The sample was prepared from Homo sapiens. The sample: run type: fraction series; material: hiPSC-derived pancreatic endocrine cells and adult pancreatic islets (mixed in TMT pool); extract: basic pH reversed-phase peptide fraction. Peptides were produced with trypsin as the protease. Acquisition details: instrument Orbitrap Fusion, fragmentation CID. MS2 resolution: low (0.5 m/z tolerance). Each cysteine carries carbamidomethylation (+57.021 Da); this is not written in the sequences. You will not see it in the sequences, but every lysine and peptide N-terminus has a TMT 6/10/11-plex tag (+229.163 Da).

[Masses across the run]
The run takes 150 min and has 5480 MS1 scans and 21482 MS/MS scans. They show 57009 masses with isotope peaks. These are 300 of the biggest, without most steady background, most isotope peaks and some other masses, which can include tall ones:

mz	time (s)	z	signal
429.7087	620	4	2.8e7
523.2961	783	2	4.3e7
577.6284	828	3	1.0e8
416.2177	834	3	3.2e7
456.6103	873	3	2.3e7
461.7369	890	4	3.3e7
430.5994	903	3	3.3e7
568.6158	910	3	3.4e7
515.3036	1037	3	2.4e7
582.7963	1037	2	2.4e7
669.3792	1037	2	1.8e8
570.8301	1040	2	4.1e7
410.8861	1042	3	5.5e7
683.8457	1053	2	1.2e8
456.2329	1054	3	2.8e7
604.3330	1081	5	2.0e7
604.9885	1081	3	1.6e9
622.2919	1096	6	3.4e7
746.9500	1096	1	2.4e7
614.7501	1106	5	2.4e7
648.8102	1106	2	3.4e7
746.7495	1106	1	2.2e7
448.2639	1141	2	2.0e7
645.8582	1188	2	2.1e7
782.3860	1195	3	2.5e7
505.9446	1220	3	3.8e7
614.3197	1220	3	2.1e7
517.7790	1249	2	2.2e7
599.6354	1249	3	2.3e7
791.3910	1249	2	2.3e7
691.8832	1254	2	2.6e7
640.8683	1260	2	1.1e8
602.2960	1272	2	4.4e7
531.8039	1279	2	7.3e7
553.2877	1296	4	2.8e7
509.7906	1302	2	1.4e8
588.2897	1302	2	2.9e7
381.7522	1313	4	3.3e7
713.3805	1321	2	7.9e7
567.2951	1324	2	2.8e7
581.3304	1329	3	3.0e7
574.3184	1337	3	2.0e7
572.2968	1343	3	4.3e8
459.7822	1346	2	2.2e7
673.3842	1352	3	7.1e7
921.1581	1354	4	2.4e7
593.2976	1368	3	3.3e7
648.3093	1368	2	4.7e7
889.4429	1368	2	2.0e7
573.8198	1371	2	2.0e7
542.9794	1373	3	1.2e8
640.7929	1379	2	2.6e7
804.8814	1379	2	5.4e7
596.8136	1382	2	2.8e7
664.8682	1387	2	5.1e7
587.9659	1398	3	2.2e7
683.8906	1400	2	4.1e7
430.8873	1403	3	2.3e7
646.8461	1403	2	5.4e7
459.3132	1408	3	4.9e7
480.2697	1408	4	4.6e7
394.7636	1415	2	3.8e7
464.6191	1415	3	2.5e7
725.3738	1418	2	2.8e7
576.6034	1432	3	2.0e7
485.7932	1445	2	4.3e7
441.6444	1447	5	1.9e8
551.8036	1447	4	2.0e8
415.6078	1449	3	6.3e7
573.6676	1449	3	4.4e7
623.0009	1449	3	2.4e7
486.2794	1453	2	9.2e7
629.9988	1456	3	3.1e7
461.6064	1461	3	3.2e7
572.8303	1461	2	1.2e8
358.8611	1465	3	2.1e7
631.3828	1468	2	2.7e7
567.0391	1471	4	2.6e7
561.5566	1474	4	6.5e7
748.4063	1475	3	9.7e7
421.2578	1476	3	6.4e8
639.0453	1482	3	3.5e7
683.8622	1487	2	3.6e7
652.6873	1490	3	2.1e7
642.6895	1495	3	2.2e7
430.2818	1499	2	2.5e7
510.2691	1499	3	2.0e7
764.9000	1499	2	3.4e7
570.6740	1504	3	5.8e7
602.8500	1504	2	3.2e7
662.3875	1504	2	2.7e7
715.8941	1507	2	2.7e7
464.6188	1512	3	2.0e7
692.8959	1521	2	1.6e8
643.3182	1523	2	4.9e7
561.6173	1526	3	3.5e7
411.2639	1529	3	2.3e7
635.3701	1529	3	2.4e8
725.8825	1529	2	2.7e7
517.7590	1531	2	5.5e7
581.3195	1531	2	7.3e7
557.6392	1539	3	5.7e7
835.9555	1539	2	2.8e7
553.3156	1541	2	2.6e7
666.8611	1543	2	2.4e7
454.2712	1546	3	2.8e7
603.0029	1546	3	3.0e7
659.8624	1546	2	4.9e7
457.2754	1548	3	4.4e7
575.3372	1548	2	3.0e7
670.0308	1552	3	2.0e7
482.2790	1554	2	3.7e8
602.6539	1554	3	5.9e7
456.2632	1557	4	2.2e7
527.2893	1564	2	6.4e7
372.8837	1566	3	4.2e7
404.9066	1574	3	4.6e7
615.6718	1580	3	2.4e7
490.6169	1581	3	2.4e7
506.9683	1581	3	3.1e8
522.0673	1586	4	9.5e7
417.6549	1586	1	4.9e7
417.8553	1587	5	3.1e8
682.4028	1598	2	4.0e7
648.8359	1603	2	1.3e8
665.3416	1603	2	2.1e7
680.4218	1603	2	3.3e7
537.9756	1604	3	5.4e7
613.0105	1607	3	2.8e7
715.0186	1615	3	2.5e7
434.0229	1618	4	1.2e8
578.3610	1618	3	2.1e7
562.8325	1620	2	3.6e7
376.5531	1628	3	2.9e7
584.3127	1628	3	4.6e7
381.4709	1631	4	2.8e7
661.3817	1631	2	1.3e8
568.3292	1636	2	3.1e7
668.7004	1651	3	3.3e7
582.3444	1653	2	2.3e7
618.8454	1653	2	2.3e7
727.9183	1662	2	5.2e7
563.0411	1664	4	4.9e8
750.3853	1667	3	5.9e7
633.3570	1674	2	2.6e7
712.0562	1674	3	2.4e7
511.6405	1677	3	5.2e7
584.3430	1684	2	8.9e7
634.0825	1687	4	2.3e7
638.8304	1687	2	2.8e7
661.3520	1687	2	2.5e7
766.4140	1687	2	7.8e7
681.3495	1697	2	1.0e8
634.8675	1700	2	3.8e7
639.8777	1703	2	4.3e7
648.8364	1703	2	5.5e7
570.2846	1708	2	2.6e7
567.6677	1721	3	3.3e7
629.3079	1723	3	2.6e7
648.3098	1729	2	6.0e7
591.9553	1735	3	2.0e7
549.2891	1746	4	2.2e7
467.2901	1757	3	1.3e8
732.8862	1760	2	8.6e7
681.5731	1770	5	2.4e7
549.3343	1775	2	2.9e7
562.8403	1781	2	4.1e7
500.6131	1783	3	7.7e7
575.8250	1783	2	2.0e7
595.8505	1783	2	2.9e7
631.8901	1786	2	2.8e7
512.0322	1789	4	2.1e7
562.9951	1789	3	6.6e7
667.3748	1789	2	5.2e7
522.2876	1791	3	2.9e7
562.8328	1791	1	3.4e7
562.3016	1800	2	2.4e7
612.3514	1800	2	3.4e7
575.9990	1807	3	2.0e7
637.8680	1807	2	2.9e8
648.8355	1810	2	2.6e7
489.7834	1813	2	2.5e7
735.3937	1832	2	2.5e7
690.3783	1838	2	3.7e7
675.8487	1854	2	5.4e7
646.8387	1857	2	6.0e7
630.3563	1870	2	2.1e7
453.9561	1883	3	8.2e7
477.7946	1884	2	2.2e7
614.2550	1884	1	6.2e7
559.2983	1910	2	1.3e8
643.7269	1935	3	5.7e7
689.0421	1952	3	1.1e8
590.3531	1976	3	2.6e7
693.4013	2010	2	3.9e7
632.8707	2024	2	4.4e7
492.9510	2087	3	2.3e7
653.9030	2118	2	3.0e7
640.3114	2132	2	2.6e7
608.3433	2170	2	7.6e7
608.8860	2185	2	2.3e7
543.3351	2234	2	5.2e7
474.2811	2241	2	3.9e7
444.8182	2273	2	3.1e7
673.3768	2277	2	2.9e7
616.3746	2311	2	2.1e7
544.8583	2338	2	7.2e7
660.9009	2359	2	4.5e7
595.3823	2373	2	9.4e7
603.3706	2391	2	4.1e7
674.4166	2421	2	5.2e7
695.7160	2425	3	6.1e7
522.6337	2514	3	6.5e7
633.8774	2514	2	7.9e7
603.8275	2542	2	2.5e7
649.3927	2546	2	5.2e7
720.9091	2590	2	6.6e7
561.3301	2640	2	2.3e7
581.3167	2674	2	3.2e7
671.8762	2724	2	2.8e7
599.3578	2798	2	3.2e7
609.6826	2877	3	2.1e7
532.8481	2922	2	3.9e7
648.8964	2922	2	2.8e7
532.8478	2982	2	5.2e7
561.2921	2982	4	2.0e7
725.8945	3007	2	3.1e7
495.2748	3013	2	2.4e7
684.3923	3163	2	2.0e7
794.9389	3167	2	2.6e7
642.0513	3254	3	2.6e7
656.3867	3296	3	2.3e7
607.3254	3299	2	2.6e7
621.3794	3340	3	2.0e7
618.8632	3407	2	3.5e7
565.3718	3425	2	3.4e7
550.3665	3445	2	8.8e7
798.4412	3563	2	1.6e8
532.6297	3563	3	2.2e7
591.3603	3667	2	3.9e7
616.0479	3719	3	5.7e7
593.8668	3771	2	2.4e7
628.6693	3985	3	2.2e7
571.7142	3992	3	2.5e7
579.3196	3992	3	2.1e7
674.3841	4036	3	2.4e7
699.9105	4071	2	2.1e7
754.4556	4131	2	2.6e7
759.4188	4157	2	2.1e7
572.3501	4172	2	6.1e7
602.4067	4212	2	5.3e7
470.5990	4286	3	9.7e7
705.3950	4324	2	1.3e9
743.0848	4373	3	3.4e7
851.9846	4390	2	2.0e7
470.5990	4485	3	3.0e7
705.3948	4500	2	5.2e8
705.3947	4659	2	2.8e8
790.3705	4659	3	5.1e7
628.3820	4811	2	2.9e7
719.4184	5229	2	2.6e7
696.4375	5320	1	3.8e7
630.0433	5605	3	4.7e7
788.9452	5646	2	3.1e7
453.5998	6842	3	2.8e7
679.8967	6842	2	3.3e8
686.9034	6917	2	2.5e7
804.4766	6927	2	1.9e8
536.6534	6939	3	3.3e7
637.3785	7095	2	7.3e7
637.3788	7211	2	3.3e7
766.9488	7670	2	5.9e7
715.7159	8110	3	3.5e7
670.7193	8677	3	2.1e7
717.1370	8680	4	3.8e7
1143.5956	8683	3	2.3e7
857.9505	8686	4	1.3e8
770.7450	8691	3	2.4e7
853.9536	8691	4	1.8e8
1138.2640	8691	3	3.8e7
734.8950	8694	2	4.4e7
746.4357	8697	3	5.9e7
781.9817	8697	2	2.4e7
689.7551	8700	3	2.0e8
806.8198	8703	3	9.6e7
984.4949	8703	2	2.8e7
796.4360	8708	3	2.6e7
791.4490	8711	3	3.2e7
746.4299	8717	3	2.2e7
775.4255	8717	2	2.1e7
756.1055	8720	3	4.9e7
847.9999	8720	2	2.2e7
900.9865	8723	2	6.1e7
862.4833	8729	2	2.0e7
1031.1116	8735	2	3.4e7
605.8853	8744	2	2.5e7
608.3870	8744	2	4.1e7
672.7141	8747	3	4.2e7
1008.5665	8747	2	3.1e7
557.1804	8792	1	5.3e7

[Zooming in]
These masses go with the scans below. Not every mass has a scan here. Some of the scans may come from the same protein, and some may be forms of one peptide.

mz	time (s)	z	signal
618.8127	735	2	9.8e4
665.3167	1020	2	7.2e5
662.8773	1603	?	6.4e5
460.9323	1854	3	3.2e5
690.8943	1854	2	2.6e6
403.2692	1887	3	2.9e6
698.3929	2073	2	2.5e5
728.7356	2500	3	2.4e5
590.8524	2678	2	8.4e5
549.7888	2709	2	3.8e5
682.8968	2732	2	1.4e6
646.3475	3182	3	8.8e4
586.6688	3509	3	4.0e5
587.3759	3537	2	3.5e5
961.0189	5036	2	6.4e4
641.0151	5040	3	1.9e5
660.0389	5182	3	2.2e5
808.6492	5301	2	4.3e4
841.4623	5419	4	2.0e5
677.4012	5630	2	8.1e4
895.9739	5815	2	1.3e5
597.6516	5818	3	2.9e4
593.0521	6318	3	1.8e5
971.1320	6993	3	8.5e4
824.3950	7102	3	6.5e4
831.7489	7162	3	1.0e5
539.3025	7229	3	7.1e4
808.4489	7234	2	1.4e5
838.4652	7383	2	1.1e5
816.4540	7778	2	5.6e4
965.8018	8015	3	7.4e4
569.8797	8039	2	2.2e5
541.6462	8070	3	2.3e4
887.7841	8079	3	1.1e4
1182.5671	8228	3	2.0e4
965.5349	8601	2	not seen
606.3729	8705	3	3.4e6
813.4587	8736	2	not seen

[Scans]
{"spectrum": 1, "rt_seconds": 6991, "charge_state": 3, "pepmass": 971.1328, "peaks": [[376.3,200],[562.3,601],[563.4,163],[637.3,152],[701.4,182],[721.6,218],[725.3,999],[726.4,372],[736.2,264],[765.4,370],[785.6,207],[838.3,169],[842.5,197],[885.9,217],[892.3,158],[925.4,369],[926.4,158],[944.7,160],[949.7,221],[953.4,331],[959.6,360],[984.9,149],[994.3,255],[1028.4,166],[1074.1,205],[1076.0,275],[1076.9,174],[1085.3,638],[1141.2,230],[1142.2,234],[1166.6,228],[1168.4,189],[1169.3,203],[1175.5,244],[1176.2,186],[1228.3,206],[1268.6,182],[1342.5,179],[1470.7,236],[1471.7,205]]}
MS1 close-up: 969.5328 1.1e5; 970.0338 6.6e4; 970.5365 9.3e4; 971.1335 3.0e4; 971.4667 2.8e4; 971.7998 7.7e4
Proposed peptides: {"FM(ox)IQGGDFSNQN(deam)GTGGESIYGEK": "75%", "FM(ox)IQGGDFSN(deam)QNGTGGESIYGEK": "5%", "FM(ox)IQGGDFSNQ(deam)NGTGGESIYGEK": "5%"}
From: Peptidyl-prolyl cis-trans isomerase D (PPID, Q08752)
Labelled peaks under the best match: {"y4": 725.3, "b19-18(2+)": 1085.3, "y3": 562.3, "y4 M+1": 726.4, "b4": 765.4, "y6": 925.4, "y16(2+)": 959.6, "b11(2+)": 736.2, "b7 or b17(2+)": 994.3, "b20(2+)": 1175.5, "b11": 1470.7, "b20-18(2+)": 1166.6, "y12(2+)": 721.6, "y15(2+)": 885.9, "y13(2+)": 785.6, "b9": 1228.3, "y19(2+)": 1074.1, "b11 M+1": 1471.7, "y1": 376.3, "y14(2+)": 842.5, "y9": 1168.4, "b10": 1342.5, "y5": 838.3, "b18-18(2+)": 1028.4, "y3 M+1": 563.4, "y6 M+1": 926.4, "b3": 637.3, "b17-18(2+)": 984.9}

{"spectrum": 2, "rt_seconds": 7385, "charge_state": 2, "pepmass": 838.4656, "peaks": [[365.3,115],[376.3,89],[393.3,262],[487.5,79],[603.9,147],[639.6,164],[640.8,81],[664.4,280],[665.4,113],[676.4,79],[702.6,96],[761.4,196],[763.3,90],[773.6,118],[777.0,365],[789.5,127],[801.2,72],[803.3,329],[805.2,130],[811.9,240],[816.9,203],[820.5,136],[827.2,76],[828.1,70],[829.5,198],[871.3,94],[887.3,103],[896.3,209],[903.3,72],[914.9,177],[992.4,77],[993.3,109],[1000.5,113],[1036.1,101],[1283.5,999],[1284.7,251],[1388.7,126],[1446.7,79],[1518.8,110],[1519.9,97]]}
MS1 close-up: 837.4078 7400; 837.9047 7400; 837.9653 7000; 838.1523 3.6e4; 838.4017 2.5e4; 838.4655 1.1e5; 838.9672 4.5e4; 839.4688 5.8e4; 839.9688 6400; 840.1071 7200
Proposed peptides: {"YPSVLNLNEELR": "90%"}
From: Disheveled-associated activator of morphogenesis 1 (DAAM1, Q9Y4D1)
Labelled peaks: {"y11": 1283.5, "b1": 393.3, "y11 M+1": 1284.7, "parent-18(2+)": 829.5, "a5": 761.4, "b5": 789.5, "b10": 1388.7, "y6": 773.6, "a1": 365.3, "y8": 1000.5, "y7": 887.3, "b4": 676.4, "b6": 903.3}

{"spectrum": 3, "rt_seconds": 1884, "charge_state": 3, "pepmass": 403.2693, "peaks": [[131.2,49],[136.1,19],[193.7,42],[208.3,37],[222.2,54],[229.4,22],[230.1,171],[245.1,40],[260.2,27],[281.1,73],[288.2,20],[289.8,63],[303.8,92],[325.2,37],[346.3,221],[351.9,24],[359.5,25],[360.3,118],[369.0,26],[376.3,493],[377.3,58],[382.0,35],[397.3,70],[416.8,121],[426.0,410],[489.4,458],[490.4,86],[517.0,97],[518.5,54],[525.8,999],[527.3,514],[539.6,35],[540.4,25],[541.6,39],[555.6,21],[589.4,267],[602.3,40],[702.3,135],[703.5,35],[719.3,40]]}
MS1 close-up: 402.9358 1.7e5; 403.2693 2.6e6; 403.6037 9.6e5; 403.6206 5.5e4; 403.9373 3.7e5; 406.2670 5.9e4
Proposed peptides: not identified

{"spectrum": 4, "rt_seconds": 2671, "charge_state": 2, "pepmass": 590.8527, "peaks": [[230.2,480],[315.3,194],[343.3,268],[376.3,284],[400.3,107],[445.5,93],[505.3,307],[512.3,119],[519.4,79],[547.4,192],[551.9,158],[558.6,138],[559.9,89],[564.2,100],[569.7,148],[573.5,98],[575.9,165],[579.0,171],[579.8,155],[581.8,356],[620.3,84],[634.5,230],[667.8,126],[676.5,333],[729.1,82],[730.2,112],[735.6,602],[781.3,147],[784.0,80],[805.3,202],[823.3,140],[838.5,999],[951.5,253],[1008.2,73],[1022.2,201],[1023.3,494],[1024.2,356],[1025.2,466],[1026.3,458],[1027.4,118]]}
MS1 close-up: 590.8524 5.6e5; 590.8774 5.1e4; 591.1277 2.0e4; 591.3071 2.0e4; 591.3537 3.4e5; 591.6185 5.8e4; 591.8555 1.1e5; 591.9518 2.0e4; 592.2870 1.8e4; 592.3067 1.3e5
Proposed peptides: unidentified

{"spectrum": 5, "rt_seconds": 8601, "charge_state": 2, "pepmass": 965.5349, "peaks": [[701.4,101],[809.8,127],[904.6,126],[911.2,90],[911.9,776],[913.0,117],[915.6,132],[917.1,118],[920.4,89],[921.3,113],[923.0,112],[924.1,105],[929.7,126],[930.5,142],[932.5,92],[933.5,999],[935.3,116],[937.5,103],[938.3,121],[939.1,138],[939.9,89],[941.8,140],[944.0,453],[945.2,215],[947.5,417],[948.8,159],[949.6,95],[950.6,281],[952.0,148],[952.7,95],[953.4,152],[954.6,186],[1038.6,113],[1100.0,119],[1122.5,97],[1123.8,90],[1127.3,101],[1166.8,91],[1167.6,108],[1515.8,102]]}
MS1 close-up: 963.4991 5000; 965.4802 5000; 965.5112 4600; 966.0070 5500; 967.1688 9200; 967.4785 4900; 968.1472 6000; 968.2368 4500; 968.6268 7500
Proposed peptides: unknown

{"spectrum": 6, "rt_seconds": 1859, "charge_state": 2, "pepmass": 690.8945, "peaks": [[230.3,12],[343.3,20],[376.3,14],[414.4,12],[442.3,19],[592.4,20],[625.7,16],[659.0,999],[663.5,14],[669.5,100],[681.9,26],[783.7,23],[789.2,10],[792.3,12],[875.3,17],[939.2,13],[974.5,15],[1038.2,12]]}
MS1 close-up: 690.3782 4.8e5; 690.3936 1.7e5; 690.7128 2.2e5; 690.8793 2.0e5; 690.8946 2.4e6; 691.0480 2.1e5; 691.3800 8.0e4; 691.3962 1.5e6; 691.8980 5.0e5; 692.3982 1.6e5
Proposed peptides: {"LVM(ox)AESEK": "90%"}
From: Nuclear mitotic apparatus protein 1 (NUMA1, Q14980)
Labelled peaks: {"parent-18(2+)": 681.9, "y3": 592.4, "y1": 376.3}

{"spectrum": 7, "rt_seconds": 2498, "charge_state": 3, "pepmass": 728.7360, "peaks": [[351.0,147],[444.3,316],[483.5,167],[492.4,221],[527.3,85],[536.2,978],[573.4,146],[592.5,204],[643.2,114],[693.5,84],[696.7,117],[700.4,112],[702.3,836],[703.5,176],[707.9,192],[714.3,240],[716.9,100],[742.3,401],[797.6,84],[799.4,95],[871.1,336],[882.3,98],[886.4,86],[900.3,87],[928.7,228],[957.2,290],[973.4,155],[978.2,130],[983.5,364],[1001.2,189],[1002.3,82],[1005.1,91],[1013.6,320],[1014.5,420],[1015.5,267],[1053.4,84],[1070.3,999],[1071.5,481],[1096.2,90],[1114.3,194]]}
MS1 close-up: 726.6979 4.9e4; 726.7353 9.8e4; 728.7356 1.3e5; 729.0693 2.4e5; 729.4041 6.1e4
Proposed peptides: {"VDEEPTTLPSGEAKPR": "99%"}
From: WASH complex subunit 2A (WASHC2A, Q641Q2) (or a close relative)
Labelled peaks: {"y8": 1070.3, "y8(2+)": 536.2, "b4": 702.3, "y12(2+)": 742.3, "y14(2+)": 871.1, "b2": 444.3, "b14(2+)": 957.2, "y15(2+)": 928.7, "y9(2+)": 592.5, "b8": 1114.3, "b7": 1001.2, "y7": 973.4, "b3": 573.4, "y10(2+)": 643.2, "y4": 700.4, "b6-18": 882.3, "b5": 799.4, "b6": 900.3, "y6": 886.4, "y11(2+)": 693.5, "b7 M+1": 1002.3}

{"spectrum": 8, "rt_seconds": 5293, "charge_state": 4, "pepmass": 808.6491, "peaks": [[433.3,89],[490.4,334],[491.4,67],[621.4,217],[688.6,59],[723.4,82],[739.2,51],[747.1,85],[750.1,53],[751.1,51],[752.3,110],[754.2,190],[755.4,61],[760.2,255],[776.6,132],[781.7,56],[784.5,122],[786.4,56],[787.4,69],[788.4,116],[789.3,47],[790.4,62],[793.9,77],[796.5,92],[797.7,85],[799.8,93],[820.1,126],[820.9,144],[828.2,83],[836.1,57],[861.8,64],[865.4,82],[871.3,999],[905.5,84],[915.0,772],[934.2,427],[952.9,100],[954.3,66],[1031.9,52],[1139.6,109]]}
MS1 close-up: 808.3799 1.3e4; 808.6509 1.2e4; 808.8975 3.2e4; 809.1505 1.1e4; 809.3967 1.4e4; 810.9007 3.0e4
Proposed peptides: {"SNQLFN(deam)GHGGHIM(ox)PPTQSQFGEMGGK": "70%", "SN(deam)QLFNGHGGHIM(ox)PPTQSQFGEMGGK": "10%", "other": "20%"}
From: Eukaryotic translation initiation factor 4 gamma 2 (EIF4G2, P78344), if the peptide is right
Labelled peaks under the best match: {"b22(3+)": 871.3, "b23(3+)": 915.0, "b24(3+)": 934.2, "y3": 490.4, "b19(3+)": 760.2, "y4": 621.4, "b19(2+)": 1139.6, "b25(3+)": 952.9, "y2": 433.3, "b12(2+)": 747.1, "b21(3+)": 828.2, "y3 M+1": 491.4, "y6-17": 790.4, "b17(2+)": 1031.9}

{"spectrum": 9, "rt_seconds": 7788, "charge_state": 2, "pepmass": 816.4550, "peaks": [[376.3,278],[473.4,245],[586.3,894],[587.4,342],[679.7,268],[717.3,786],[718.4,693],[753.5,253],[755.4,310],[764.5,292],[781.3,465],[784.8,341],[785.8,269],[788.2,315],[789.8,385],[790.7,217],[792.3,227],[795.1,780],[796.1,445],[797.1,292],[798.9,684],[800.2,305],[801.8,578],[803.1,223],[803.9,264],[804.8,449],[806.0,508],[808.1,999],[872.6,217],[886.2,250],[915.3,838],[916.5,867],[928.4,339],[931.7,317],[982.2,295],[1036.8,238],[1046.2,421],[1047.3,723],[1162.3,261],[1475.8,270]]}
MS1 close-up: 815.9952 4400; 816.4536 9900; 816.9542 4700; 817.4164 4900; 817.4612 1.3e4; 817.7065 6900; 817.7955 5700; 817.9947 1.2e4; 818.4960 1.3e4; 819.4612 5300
Proposed peptides: {"LQDLTDVQIMAR": "90%"}
From: SLAIN motif-containing protein 1 (SLAIN1, Q8ND83)
Labelled peaks: {"parent-17(2+)": 808.1, "b3": 586.3, "b6": 915.3, "y6": 717.3, "y9": 1046.2, "b3 M+1": 587.4, "b5": 800.2}

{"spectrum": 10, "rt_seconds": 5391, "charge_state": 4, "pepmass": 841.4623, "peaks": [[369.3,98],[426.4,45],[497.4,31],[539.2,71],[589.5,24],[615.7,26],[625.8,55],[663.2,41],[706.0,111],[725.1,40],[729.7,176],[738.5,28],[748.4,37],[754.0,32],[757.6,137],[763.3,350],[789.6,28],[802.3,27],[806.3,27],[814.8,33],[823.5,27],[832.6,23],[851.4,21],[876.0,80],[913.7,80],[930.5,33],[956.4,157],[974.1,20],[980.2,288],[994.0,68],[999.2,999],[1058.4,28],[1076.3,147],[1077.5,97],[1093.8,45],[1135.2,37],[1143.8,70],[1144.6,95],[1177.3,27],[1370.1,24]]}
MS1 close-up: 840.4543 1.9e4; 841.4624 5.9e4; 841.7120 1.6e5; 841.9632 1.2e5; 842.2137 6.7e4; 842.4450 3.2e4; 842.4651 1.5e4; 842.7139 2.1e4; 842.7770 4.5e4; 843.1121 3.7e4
Proposed peptides: {"QRHELLLGAGSGPGAGQQQATPGALLQAGPPR": "90%"}
From: U5 small nuclear ribonucleoprotein 40 kDa protein (SNRNP40, Q96DI7)
Labelled peaks: {"b29(3+)": 999.2, "b21(3+)": 763.3, "b28(3+)": 980.2, "b20(3+)": 729.7, "b27(3+)": 956.4, "b21-18(3+) or b21-17(3+)": 757.6, "b19(3+)": 706.0, "y3": 369.3, "b21(2+)": 1144.6, "b25(3+)": 876.0, "b20(2+)": 1093.8, "y4": 426.4, "b12(2+)": 725.1, "b21-18(2+)": 1135.2, "y7": 738.5, "b14(2+)": 802.3, "b26(2+)": 1370.1}

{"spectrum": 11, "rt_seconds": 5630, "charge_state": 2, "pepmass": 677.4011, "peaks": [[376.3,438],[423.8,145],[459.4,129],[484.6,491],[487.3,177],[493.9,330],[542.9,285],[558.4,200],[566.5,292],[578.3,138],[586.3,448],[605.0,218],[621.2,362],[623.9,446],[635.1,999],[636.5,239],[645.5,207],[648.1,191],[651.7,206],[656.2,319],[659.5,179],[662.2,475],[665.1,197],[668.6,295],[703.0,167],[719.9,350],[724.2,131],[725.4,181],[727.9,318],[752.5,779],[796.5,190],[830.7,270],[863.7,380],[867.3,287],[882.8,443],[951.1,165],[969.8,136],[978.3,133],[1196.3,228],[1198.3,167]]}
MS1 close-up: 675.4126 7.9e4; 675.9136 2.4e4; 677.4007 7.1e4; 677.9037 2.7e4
Proposed peptides: {"SGIACFLK": "90%"}
From: Tumor necrosis factor ligand superfamily member 10 (TNFSF10, P50591)
Labelled peaks: {"y1": 376.3, "parent-18(2+)": 668.6, "y5": 867.3, "y3": 636.5, "b4": 558.4, "y4": 796.5, "b3": 487.3, "a3": 459.4}

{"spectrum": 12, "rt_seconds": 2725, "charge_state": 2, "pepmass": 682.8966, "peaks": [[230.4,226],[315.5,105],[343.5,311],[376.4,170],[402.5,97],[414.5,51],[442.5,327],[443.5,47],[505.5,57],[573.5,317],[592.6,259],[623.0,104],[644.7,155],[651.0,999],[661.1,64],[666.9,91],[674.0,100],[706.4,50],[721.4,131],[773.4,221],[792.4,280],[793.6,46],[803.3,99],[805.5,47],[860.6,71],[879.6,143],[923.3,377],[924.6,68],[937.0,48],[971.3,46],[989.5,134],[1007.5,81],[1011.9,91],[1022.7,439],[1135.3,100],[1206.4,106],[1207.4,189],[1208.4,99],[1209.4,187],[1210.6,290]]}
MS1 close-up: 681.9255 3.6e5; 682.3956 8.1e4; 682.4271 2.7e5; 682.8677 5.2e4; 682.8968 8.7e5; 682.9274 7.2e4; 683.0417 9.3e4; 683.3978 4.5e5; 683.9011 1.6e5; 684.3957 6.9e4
Proposed peptides: {"LVMAESEK": "99%"}
From: Nuclear mitotic apparatus protein 1 (NUMA1, Q14980)
Labelled peaks: {"y7": 1022.7, "y6": 923.3, "b2": 442.5, "b3": 573.5, "b1": 343.5, "y5": 792.4, "y3": 592.6, "b5": 773.4, "y1": 376.4, "b4": 644.7, "b7": 989.5, "y4": 721.4, "a1": 315.5, "parent-18(2+)": 674.0, "b6": 860.6, "y2": 505.5, "a2": 414.5, "b2 M+1": 443.5, "y5 M+1": 793.6}

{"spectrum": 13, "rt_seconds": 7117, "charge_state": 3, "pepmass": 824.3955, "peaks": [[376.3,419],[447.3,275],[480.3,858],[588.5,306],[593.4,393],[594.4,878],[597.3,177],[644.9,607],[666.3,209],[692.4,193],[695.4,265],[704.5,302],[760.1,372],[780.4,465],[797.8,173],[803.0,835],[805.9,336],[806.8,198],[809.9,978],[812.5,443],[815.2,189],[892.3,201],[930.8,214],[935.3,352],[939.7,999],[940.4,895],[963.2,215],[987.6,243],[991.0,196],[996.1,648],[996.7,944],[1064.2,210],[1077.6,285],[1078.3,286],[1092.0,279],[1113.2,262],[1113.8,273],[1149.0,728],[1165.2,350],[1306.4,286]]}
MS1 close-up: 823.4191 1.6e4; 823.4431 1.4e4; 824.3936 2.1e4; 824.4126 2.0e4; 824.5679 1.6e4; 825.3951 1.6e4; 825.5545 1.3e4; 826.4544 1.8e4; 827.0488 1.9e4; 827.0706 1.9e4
Proposed peptides: {"CSNWDAETLTEDQVIYAAR": "99%"}
From: Exonuclease 3'-5' domain-containing protein 2 (EXD2, Q9NVH0)
Labelled peaks: {"b14(2+)": 939.7, "b15(2+)": 996.7, "y4": 480.3, "b18(2+)": 1149.0, "y5": 593.4, "y8": 935.3, "y10": 1165.2, "b10(2+)": 704.5, "b16(2+)": 1078.3, "b9": 1306.4, "b17(2+)": 1113.8, "b10-18(2+)": 695.4, "b15-18(2+)": 987.6, "b6": 963.2, "b14-18(2+)": 930.8, "y9 or a7": 1064.2, "b5": 892.3, "y6": 692.4, "b8(2+)": 597.3}

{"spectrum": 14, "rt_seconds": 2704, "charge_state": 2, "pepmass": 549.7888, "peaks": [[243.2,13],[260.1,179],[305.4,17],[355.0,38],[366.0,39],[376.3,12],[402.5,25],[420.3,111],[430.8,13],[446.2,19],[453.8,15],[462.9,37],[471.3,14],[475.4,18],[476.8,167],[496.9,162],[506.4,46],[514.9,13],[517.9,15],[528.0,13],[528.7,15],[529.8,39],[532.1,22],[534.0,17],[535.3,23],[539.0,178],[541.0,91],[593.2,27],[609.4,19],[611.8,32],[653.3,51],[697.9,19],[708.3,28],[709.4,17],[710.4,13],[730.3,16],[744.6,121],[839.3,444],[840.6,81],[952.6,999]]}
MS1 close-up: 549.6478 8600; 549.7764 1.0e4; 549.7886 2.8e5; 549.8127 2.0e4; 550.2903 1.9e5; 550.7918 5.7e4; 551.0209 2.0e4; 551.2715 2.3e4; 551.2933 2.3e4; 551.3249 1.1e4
Proposed peptides: {"LYM(ox)GEIQ": "99%"}
From: U5 small nuclear ribonucleoprotein 40 kDa protein (SNRNP40, Q96DI7)
Labelled peaks: {"b6": 952.6, "b5": 839.3, "y2": 260.1, "parent-18(2+)": 541.0, "b3": 653.3, "b2": 506.4, "y5": 593.2}

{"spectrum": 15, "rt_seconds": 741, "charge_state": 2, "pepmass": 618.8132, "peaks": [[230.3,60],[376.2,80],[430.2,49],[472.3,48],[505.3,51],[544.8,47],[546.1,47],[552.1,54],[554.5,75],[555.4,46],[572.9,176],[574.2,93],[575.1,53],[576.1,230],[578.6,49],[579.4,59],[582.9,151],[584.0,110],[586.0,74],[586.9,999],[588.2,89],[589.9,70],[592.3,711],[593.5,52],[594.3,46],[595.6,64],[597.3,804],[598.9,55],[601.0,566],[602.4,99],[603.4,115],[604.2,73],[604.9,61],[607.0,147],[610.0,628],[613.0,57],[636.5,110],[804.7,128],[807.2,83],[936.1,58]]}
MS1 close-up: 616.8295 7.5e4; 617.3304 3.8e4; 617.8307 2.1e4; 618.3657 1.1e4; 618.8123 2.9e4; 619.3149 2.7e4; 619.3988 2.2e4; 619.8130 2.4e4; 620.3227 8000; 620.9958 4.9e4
Proposed peptides: {"AEGSSQSWR": "90%"}
From: NF-kappa-B inhibitor-like protein 1 (NFKBIL1, Q9UBC1)
Labelled peaks: {"parent-18(2+)": 610.0, "y4": 576.1, "b4": 574.2, "y7": 807.2, "a4": 546.1}

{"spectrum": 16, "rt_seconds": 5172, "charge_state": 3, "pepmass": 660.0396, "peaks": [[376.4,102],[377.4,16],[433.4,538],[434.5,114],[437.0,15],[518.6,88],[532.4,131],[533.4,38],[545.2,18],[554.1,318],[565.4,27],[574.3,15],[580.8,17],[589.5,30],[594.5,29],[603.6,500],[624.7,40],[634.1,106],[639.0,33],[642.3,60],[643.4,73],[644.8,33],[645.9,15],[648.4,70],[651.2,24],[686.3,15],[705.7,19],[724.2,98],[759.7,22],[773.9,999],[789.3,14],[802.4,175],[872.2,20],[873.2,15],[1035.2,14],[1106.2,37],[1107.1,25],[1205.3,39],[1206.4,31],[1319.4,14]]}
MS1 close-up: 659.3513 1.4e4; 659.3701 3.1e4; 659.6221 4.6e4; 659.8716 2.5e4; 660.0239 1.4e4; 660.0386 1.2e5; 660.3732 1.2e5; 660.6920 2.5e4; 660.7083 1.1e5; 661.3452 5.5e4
Proposed peptides: {"GPGGTSDAYAVIQVGK": "99%"}
From: Rab11 family-interacting protein 1 (RAB11FIP1, Q6WKZ4)
Labelled peaks: {"b14(2+) or y5": 773.9, "y2": 433.4, "b11(2+)": 603.6, "y8(2+) or b10(2+)": 554.1, "b15(2+)": 802.4, "y3": 532.4, "y2 M+1": 434.5, "y1": 376.4, "b13(2+)": 724.2, "b9(2+)": 518.6, "y4-17": 643.4, "y3 M+1": 533.4, "y9(2+)": 589.5, "b11-18(2+)": 594.5, "y1 M+1": 377.4}

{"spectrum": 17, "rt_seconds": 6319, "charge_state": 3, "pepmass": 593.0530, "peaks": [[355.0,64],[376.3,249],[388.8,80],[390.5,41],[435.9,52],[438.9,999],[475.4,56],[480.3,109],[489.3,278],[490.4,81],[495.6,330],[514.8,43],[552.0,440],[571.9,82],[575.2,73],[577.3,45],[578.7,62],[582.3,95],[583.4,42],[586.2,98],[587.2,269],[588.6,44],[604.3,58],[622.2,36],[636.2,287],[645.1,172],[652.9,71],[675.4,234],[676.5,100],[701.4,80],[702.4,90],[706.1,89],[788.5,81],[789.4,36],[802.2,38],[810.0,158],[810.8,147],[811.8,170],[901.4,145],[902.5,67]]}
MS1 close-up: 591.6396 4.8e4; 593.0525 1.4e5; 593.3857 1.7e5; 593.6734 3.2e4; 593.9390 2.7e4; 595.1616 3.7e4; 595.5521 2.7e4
Proposed peptides: {"KSSDILSVLK": "99%"}
From: Ras GTPase-activating-like protein IQGAP2 (IQGAP2, Q13576)
Labelled peaks: {"b4(2+)": 438.9, "b6(2+)": 552.0, "b5(2+)": 495.6, "y2": 489.3, "y1": 376.3, "y4": 675.4, "b8(2+)": 645.1, "y6": 901.4, "y4 M+1": 676.5, "y5": 788.5, "y2 M+1": 490.4, "b9(2+)": 701.4, "y6 M+1": 902.5, "y5 M+1": 789.4}

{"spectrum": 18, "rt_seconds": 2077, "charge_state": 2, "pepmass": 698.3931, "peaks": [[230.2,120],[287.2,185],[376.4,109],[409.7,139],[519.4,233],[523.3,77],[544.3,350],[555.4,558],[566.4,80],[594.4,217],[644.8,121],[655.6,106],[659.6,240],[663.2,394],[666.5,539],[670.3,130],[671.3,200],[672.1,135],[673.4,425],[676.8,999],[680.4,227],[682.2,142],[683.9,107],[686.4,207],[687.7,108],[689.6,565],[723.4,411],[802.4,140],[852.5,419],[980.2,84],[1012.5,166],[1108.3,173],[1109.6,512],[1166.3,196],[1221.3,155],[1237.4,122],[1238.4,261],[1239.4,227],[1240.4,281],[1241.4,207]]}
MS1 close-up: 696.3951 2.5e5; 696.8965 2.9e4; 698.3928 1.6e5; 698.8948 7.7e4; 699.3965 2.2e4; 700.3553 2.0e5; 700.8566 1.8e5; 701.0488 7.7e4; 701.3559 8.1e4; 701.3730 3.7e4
Proposed peptides: {"GPPLEEQGALR": "99%"}
From: NF-kappa-B inhibitor-like protein 1 (NFKBIL1, Q9UBC1)
Labelled peaks: {"parent-18(2+)": 689.6, "y10(2+)": 555.4, "y10": 1109.6, "y6": 673.4, "b6": 852.5, "b5": 723.4, "y5": 544.3, "b4": 594.4, "b1": 287.2, "y9": 1012.5, "y7": 802.4, "a4": 566.4}

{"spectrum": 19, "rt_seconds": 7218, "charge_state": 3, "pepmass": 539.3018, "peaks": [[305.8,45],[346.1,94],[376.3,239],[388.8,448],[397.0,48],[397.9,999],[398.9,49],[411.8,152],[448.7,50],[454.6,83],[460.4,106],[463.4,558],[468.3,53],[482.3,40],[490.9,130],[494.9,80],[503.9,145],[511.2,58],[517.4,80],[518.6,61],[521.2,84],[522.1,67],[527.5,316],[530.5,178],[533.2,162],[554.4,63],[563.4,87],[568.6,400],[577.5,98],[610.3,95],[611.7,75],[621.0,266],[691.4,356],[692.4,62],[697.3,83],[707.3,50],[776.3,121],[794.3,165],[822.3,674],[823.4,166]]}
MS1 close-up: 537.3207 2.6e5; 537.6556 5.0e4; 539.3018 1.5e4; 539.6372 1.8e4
Proposed peptides: {"YGIQMPSFSK": "99%"}
From: Ras GTPase-activating-like protein IQGAP2 (IQGAP2, Q13576)
Labelled peaks: {"y5(2+)": 397.9, "b5": 822.3, "y6(2+) or y2": 463.4, "b8-18(2+)": 568.6, "b4": 691.4, "y7(2+)": 527.5, "b9(2+)": 621.0, "y1": 376.3, "b5 M+1": 823.4, "y5": 794.3, "parent-18(3+)": 533.2, "b5(2+)": 411.8, "b7(2+)": 503.9, "b6(2+)": 460.4, "b8(2+)": 577.5, "y3": 610.3, "b3": 563.4, "y4": 697.3, "b7-18(2+)": 494.9, "b4 M+1": 692.4, "y3(2+)": 305.8}

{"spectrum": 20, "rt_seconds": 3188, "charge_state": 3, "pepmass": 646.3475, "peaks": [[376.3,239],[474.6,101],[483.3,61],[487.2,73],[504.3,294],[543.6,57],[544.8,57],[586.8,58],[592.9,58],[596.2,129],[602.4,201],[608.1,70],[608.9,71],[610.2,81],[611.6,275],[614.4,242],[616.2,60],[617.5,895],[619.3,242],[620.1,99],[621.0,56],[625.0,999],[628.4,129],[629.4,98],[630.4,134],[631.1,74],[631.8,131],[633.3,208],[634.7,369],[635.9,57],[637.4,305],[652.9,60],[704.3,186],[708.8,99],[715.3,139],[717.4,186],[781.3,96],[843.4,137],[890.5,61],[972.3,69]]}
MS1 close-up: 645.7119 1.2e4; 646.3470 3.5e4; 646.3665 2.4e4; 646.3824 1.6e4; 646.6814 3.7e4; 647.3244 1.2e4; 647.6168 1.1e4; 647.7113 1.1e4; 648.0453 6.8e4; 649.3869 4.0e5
Proposed peptides: {"MIQIQENM(ox)AEQK": "99%"}
From: PHD finger protein 14 (PHF14, O94880)
Labelled peaks: {"b8(2+)": 617.5, "y2": 504.3, "y8(2+)": 611.6, "y1": 376.3, "y3": 633.3, "b3": 602.4, "b10(2+)": 717.4, "y4": 704.3, "b4": 715.3, "b5": 843.4, "b11(2+)": 781.3, "y6(2+)": 483.3, "b9(2+)": 652.9}

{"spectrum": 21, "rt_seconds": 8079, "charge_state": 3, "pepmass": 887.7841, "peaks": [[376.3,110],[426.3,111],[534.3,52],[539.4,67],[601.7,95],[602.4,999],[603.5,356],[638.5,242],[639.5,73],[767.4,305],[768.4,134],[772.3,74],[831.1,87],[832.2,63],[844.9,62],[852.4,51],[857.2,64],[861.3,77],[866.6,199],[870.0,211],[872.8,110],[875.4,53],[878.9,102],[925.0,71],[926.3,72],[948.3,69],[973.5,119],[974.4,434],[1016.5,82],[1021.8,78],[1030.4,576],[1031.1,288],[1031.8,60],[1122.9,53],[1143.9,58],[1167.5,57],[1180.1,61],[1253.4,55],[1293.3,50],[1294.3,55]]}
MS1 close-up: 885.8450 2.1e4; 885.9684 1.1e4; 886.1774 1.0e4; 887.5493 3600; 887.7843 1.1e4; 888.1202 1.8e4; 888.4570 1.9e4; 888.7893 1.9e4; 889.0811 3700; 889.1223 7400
Proposed peptides: {"PVIVEPM(ox)EQFDDEDGLPEK": "75%", "PVIVEP(ox)MEQFDDEDGLPEK": "15%"}
From: Paraspeckle component 1 (PSPC1, Q8WXF1)
Labelled peaks under the best match: {"y3": 602.4, "b16(2+)": 1030.4, "b15(2+)": 974.4, "y3 M+1": 603.5, "b5": 767.4, "b4": 638.5, "b5 M+1": 768.4, "b2": 426.3, "y1": 376.3, "b13-18(2+)": 878.9, "y7": 1016.5, "b4 M+1": 639.5, "b3": 539.4}

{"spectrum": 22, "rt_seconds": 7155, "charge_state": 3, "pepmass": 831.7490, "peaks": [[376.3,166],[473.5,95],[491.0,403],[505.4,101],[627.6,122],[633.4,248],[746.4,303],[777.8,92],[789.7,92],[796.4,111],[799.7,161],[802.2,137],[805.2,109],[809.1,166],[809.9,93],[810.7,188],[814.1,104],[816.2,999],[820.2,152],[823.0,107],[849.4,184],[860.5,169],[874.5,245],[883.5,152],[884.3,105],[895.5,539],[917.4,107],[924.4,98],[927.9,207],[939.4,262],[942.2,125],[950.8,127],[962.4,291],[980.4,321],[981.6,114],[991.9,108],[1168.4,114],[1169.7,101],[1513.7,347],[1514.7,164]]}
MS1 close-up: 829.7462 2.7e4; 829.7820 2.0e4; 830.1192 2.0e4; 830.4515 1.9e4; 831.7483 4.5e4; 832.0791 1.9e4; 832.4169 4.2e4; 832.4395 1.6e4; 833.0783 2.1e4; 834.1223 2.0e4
Proposed peptides: {"WCSYLGQEMEPHLQEK": "90%"}
From: Isoform USP25b of Ubiquitin carboxyl-terminal hydrolase 25 (USP25, Q9UHP3-1) (or a close relative)
Labelled peaks: {"y6(2+)": 491.0, "b10": 1513.7, "y6": 980.4, "y4": 746.4, "y6-18": 962.4, "b5": 939.4, "y3": 633.4, "b12(2+)": 874.5, "y1": 376.3, "b10 M+1": 1514.7, "y5": 883.5, "b8(2+)": 627.6, "y6 M+1": 981.6, "y5 M+1": 884.3, "y2": 505.4, "y11(2+)": 777.8}

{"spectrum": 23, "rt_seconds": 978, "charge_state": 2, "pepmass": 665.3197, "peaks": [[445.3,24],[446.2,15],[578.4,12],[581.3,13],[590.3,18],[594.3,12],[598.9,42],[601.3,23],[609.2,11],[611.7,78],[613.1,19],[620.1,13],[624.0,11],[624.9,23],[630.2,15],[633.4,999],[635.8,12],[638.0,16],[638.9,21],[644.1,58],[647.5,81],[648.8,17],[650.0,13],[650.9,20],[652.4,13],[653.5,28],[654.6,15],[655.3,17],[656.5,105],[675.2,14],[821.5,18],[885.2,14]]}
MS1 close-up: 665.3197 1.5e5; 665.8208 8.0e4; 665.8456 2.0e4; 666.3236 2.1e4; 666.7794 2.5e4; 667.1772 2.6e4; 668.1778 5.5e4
Proposed peptides: {"SEYM(ox)EGNVR": "90%"}
From: Aminopeptidase N (ANPEP, P15144)
Labelled peaks: {"parent-18(2+)": 656.5, "y4": 445.3}

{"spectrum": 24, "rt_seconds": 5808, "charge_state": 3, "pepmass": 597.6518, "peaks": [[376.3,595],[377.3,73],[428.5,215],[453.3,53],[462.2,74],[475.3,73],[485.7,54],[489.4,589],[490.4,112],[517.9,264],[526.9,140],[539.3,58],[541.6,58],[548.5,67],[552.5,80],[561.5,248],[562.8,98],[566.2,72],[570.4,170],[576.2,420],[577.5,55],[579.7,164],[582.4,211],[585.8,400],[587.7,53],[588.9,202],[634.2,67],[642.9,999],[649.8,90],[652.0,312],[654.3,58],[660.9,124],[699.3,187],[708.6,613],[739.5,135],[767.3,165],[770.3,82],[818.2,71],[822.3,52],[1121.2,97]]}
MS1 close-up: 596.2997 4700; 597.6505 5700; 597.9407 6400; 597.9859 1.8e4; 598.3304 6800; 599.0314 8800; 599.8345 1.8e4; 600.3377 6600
Proposed peptides: {"EFMANTESYLK": "99%"}
From: DNA replication complex GINS protein SLD5 (GINS4, Q9BRT9)
Labelled peaks: {"b9-18(2+) or y9(2+)": 642.9, "b10(2+)": 708.6, "y1": 376.3, "y2": 489.4, "b9(2+)": 652.0, "b7-18(2+)": 517.9, "b8-18(2+)": 561.5, "b8(2+)": 570.4, "b7(2+)": 526.9, "y4": 739.5, "y2 M+1": 490.4, "b6(2+)": 462.2, "y1 M+1": 377.3, "b6-18(2+)": 453.3}

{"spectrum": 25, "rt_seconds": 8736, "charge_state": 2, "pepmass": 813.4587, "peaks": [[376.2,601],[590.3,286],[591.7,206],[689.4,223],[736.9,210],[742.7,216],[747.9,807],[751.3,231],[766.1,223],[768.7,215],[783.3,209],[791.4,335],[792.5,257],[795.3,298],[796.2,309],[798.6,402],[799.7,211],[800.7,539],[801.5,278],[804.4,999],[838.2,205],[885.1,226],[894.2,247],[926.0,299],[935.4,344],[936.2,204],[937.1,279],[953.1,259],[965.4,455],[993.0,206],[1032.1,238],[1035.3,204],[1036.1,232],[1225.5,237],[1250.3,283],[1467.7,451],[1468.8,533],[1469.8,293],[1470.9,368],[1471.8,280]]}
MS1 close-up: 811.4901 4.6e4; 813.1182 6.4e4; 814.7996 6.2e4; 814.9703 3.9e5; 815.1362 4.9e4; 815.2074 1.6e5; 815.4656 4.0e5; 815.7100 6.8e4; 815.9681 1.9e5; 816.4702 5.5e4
Proposed peptides: none found

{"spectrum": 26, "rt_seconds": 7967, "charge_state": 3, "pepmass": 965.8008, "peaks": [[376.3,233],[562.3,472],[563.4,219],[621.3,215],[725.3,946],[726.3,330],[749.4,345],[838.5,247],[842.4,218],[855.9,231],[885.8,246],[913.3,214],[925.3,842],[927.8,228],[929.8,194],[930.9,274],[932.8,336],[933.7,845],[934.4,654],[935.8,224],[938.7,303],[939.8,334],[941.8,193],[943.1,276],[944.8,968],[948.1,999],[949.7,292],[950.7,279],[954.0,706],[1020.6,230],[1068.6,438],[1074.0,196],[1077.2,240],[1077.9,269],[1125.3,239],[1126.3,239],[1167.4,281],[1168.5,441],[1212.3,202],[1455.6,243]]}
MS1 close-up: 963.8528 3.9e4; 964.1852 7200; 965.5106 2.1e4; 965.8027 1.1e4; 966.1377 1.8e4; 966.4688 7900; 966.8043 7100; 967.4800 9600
Proposed peptides: {"FMIQGGDFSNQN(deam)GTGGESIYGEK": "60%", "FMIQGGDFSN(deam)QNGTGGESIYGEK": "15%", "FMIQGGDFSNQ(deam)NGTGGESIYGEK": "5%", "other": "20%"}
From: Peptidyl-prolyl cis-trans isomerase D (PPID, Q08752)
Labelled peaks under the best match: {"y4": 725.3, "y6": 925.3, "y3": 562.3, "y9": 1168.5, "b4": 749.4, "y4 M+1": 726.3, "b20(2+)": 1167.4, "y5": 838.5, "y15(2+)": 885.8, "b19-18(2+)": 1077.2, "b8": 1125.3, "y1": 376.3, "b18-18(2+)": 1020.6, "y3 M+1": 563.4, "y14(2+)": 842.4, "b3": 621.3, "b9": 1212.3, "y19(2+)": 1074.0}

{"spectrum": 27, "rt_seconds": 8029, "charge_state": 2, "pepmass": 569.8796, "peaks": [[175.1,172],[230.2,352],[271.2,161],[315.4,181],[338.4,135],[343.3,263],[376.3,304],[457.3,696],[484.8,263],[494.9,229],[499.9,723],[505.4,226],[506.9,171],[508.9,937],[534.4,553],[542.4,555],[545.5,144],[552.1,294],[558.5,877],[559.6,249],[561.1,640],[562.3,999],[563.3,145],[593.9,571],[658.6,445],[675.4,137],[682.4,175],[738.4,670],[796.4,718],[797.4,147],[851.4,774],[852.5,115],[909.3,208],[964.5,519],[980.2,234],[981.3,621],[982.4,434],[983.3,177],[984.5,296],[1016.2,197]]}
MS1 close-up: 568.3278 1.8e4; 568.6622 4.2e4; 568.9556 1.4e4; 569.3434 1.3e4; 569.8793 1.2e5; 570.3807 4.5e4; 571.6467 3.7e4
Proposed peptides: {"LNIPAILR": "75%", "other": "25%"}
From: PHD finger protein 14 (PHF14, O94880), if the peptide is right
Labelled peaks: {"b6": 851.4, "y7": 796.4, "b2": 457.3, "b5": 738.4, "parent-18(2+)": 561.1, "a3": 542.4, "b7": 964.5, "b1": 343.3, "y6": 682.4, "y1": 175.1, "y2-17": 271.2, "y7 M+1": 797.4, "b6 M+1": 852.5}

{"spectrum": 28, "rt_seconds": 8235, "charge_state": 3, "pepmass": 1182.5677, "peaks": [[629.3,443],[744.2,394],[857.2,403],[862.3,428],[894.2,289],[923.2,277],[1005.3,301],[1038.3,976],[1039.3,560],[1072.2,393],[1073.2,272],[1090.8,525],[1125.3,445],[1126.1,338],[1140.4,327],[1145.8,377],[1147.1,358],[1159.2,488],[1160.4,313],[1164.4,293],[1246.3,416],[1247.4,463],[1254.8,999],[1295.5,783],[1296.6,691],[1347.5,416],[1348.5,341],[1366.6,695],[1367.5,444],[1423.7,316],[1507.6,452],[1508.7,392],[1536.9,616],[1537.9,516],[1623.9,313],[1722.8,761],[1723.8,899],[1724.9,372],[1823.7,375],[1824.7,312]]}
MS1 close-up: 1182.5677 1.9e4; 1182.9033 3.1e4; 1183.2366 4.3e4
Proposed peptides: {"IGTSTSFDSGIAGLSSISQCTSSSQLDETSHR": "99%"}
From: Kinesin-like protein KIF20A (KIF20A, O95235)
Labelled peaks: {"y24(2+)": 1254.8, "b8": 1038.3, "y15 M+1": 1723.8, "b11": 1295.5, "y15": 1722.8, "b12": 1366.6, "b11 M+1": 1296.6, "b8 M+1": 1039.3, "y20(2+) or b20-18(2+)": 1090.8, "y10": 1159.2, "y13": 1507.6, "b9": 1125.3, "b12 M+1": 1367.5, "y5": 629.3, "y11": 1246.3, "y12": 1347.5, "y7": 857.2, "y6": 744.2, "y9": 1072.2, "y13 M+1": 1508.7, "b17": 1823.7, "y12 M+1": 1348.5, "b13": 1423.7, "y10 M+1": 1160.4, "b17 M+1": 1824.7, "y18(2+)": 1005.3, "b10-18": 1164.4, "b7": 923.2, "y9 M+1": 1073.2}

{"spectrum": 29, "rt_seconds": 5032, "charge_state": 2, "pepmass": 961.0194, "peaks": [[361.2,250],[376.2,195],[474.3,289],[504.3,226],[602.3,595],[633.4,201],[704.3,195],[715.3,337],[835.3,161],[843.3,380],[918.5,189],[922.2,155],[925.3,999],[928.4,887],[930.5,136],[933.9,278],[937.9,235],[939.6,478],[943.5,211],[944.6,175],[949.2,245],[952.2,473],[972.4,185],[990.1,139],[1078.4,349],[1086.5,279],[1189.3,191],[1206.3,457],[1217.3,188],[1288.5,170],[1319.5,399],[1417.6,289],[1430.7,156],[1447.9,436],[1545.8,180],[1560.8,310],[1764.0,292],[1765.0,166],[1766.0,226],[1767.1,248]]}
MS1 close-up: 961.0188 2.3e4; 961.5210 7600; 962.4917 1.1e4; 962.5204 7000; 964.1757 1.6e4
Compared with scan 20, the neutral mass is about 16.00 Da lighter. The peaks in common include that scan's b3, b4, b5, y1, y2, y3 and y4.
Proposed peptides: {"MIQIQENMAEQK": "99%"}
From: PHD finger protein 14 (PHF14, O94880)
Labelled peaks: {"b3": 602.3, "parent-18(2+)": 952.2, "y8": 1206.3, "y10": 1447.9, "y9": 1319.5, "b5": 843.3, "y7": 1078.4, "b4": 715.3, "y11": 1560.8, "b10": 1417.6, "b2": 474.3, "b7": 1086.5, "b1": 361.2, "y6": 949.2, "y2": 504.3, "y3": 633.4, "y4": 704.3, "y1": 376.2, "b8": 1217.3, "b6": 972.4, "b11": 1545.8, "b9": 1288.5, "y5": 835.3, "y10-17": 1430.7}

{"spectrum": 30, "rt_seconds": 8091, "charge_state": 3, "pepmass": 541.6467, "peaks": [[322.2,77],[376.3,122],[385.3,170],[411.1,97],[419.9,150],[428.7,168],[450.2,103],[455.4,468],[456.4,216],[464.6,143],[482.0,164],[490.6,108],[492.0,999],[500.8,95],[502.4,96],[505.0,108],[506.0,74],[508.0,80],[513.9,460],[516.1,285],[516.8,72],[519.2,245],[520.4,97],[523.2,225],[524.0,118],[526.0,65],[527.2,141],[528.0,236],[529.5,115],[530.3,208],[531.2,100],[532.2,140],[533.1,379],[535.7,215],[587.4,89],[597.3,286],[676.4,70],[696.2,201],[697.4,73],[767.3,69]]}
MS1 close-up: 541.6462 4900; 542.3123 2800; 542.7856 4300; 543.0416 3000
Proposed peptides: {"LLQQGSAVFQFR": "90%"}
From: Dolichol kinase (DOLK, Q9UPQ8)
Labelled peaks: {"b7-18(2+)": 455.4, "b8(2+)": 513.9, "y4": 597.3, "parent-18(3+)": 535.7, "y5": 696.2, "b6(2+)": 428.7, "b7(2+)": 464.6, "y3": 450.2, "b9(2+)": 587.4, "y2": 322.2, "y6": 767.3}

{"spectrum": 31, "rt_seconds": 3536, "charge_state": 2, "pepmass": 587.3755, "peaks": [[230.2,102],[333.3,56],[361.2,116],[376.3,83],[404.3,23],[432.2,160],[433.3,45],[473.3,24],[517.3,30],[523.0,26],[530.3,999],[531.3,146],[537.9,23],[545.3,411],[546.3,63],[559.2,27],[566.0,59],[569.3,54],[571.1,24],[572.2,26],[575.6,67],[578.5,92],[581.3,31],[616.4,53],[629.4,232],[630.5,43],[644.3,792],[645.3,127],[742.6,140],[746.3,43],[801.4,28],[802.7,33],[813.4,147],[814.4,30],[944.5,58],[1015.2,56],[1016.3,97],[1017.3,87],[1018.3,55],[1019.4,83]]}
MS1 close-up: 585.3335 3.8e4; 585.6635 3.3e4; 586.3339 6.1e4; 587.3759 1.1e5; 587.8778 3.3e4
Proposed peptides: {"MALVPGK": "99%"}
From: Leucine--tRNA ligase, mitochondrial (LARS2, Q15031)
Labelled peaks: {"y3": 530.3, "b4": 644.3, "b3": 545.3, "y4": 629.4, "b2": 432.2, "y6": 813.4, "y3 M+1": 531.3, "y5": 742.6, "b4 M+1": 645.3, "b1": 361.2, "parent-18(2+)": 578.5, "y1": 376.3, "b3 M+1": 546.3, "a1": 333.3, "a4": 616.4, "y2": 433.3, "y4 M+1": 630.5, "a3": 517.3, "y6 M+1": 814.4, "a2": 404.3}

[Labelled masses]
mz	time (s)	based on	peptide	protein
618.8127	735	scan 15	AEGSSQSWR	NFKBIL1
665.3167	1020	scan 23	SEYM(ox)EGNVR	ANPEP
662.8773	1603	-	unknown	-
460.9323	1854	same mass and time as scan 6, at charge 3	LVM(ox)AESEK	NUMA1
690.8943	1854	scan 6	LVM(ox)AESEK	NUMA1
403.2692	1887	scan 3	unknown	-
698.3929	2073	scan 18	GPPLEEQGALR	NFKBIL1
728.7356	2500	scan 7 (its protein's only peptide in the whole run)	VDEEPTTLPSGEAKPR	WASHC2A (or a close relative) (rests on one peptide)
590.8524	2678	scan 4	unknown	-
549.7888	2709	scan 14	LYM(ox)GEIQ	SNRNP40
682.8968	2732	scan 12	LVMAESEK	NUMA1
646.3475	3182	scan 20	MIQIQENM(ox)AEQK	PHF14
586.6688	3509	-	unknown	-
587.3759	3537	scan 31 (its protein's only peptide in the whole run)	MALVPGK	LARS2 (rests on one peptide)
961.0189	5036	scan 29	MIQIQENMAEQK	PHF14
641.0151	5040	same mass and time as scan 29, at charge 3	MIQIQENMAEQK	PHF14
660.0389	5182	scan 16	GPGGTSDAYAVIQVGK	RAB11FIP1
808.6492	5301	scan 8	SNQLFN(deam)GHGGHIM(ox)PPTQSQFGEMGGK (uncertain)	EIF4G2, if the peptide is right
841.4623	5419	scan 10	QRHELLLGAGSGPGAGQQQATPGALLQAGPPR	SNRNP40
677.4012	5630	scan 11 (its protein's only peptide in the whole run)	SGIACFLK	TNFSF10 (rests on one peptide)
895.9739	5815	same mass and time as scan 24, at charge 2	EFMANTESYLK	GINS4
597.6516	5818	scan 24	EFMANTESYLK	GINS4
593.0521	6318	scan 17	KSSDILSVLK	IQGAP2
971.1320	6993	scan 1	FM(ox)IQGGDFSNQN(deam)GTGGESIYGEK (site uncertain)	PPID
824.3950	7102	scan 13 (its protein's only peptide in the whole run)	CSNWDAETLTEDQVIYAAR	EXD2 (rests on one peptide)
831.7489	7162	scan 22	WCSYLGQEMEPHLQEK	USP25 (or a close relative)
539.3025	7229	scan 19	YGIQMPSFSK	IQGAP2
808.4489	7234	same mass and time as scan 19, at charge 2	YGIQMPSFSK	IQGAP2
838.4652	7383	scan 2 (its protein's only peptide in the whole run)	YPSVLNLNEELR	DAAM1 (rests on one peptide)
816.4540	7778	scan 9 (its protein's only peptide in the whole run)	LQDLTDVQIMAR	SLAIN1 (rests on one peptide)
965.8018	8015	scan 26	FMIQGGDFSNQN(deam)GTGGESIYGEK (site uncertain)	PPID
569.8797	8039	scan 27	LNIPAILR (uncertain)	PHF14, if the peptide is right
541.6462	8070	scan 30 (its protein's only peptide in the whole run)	LLQQGSAVFQFR	DOLK (rests on one peptide)
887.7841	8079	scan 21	PVIVEPM(ox)EQFDDEDGLPEK (site uncertain)	PSPC1
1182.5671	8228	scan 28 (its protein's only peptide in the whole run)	IGTSTSFDSGIAGLSSISQCTSSSQLDETSHR	KIF20A (rests on one peptide)
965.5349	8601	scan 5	unknown	-
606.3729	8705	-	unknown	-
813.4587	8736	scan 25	unknown	-

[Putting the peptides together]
- Scans 10 and 14: 2 peptides of U5 small nuclear ribonucleoprotein 40 kDa protein (SNRNP40, Q96DI7). These scans cover residues 20-51 and 351-357 of its 357 residues.
- Scans 15 and 18: 2 peptides of NF-kappa-B inhibitor-like protein 1 (NFKBIL1, Q9UBC1). These scans cover residues 229-237 and 321-331 of its 381 residues.
- Scans 17 and 19: 2 peptides of Ras GTPase-activating-like protein IQGAP2 (IQGAP2, Q13576). These scans cover residues 189-198 and 553-562 of its 1575 residues.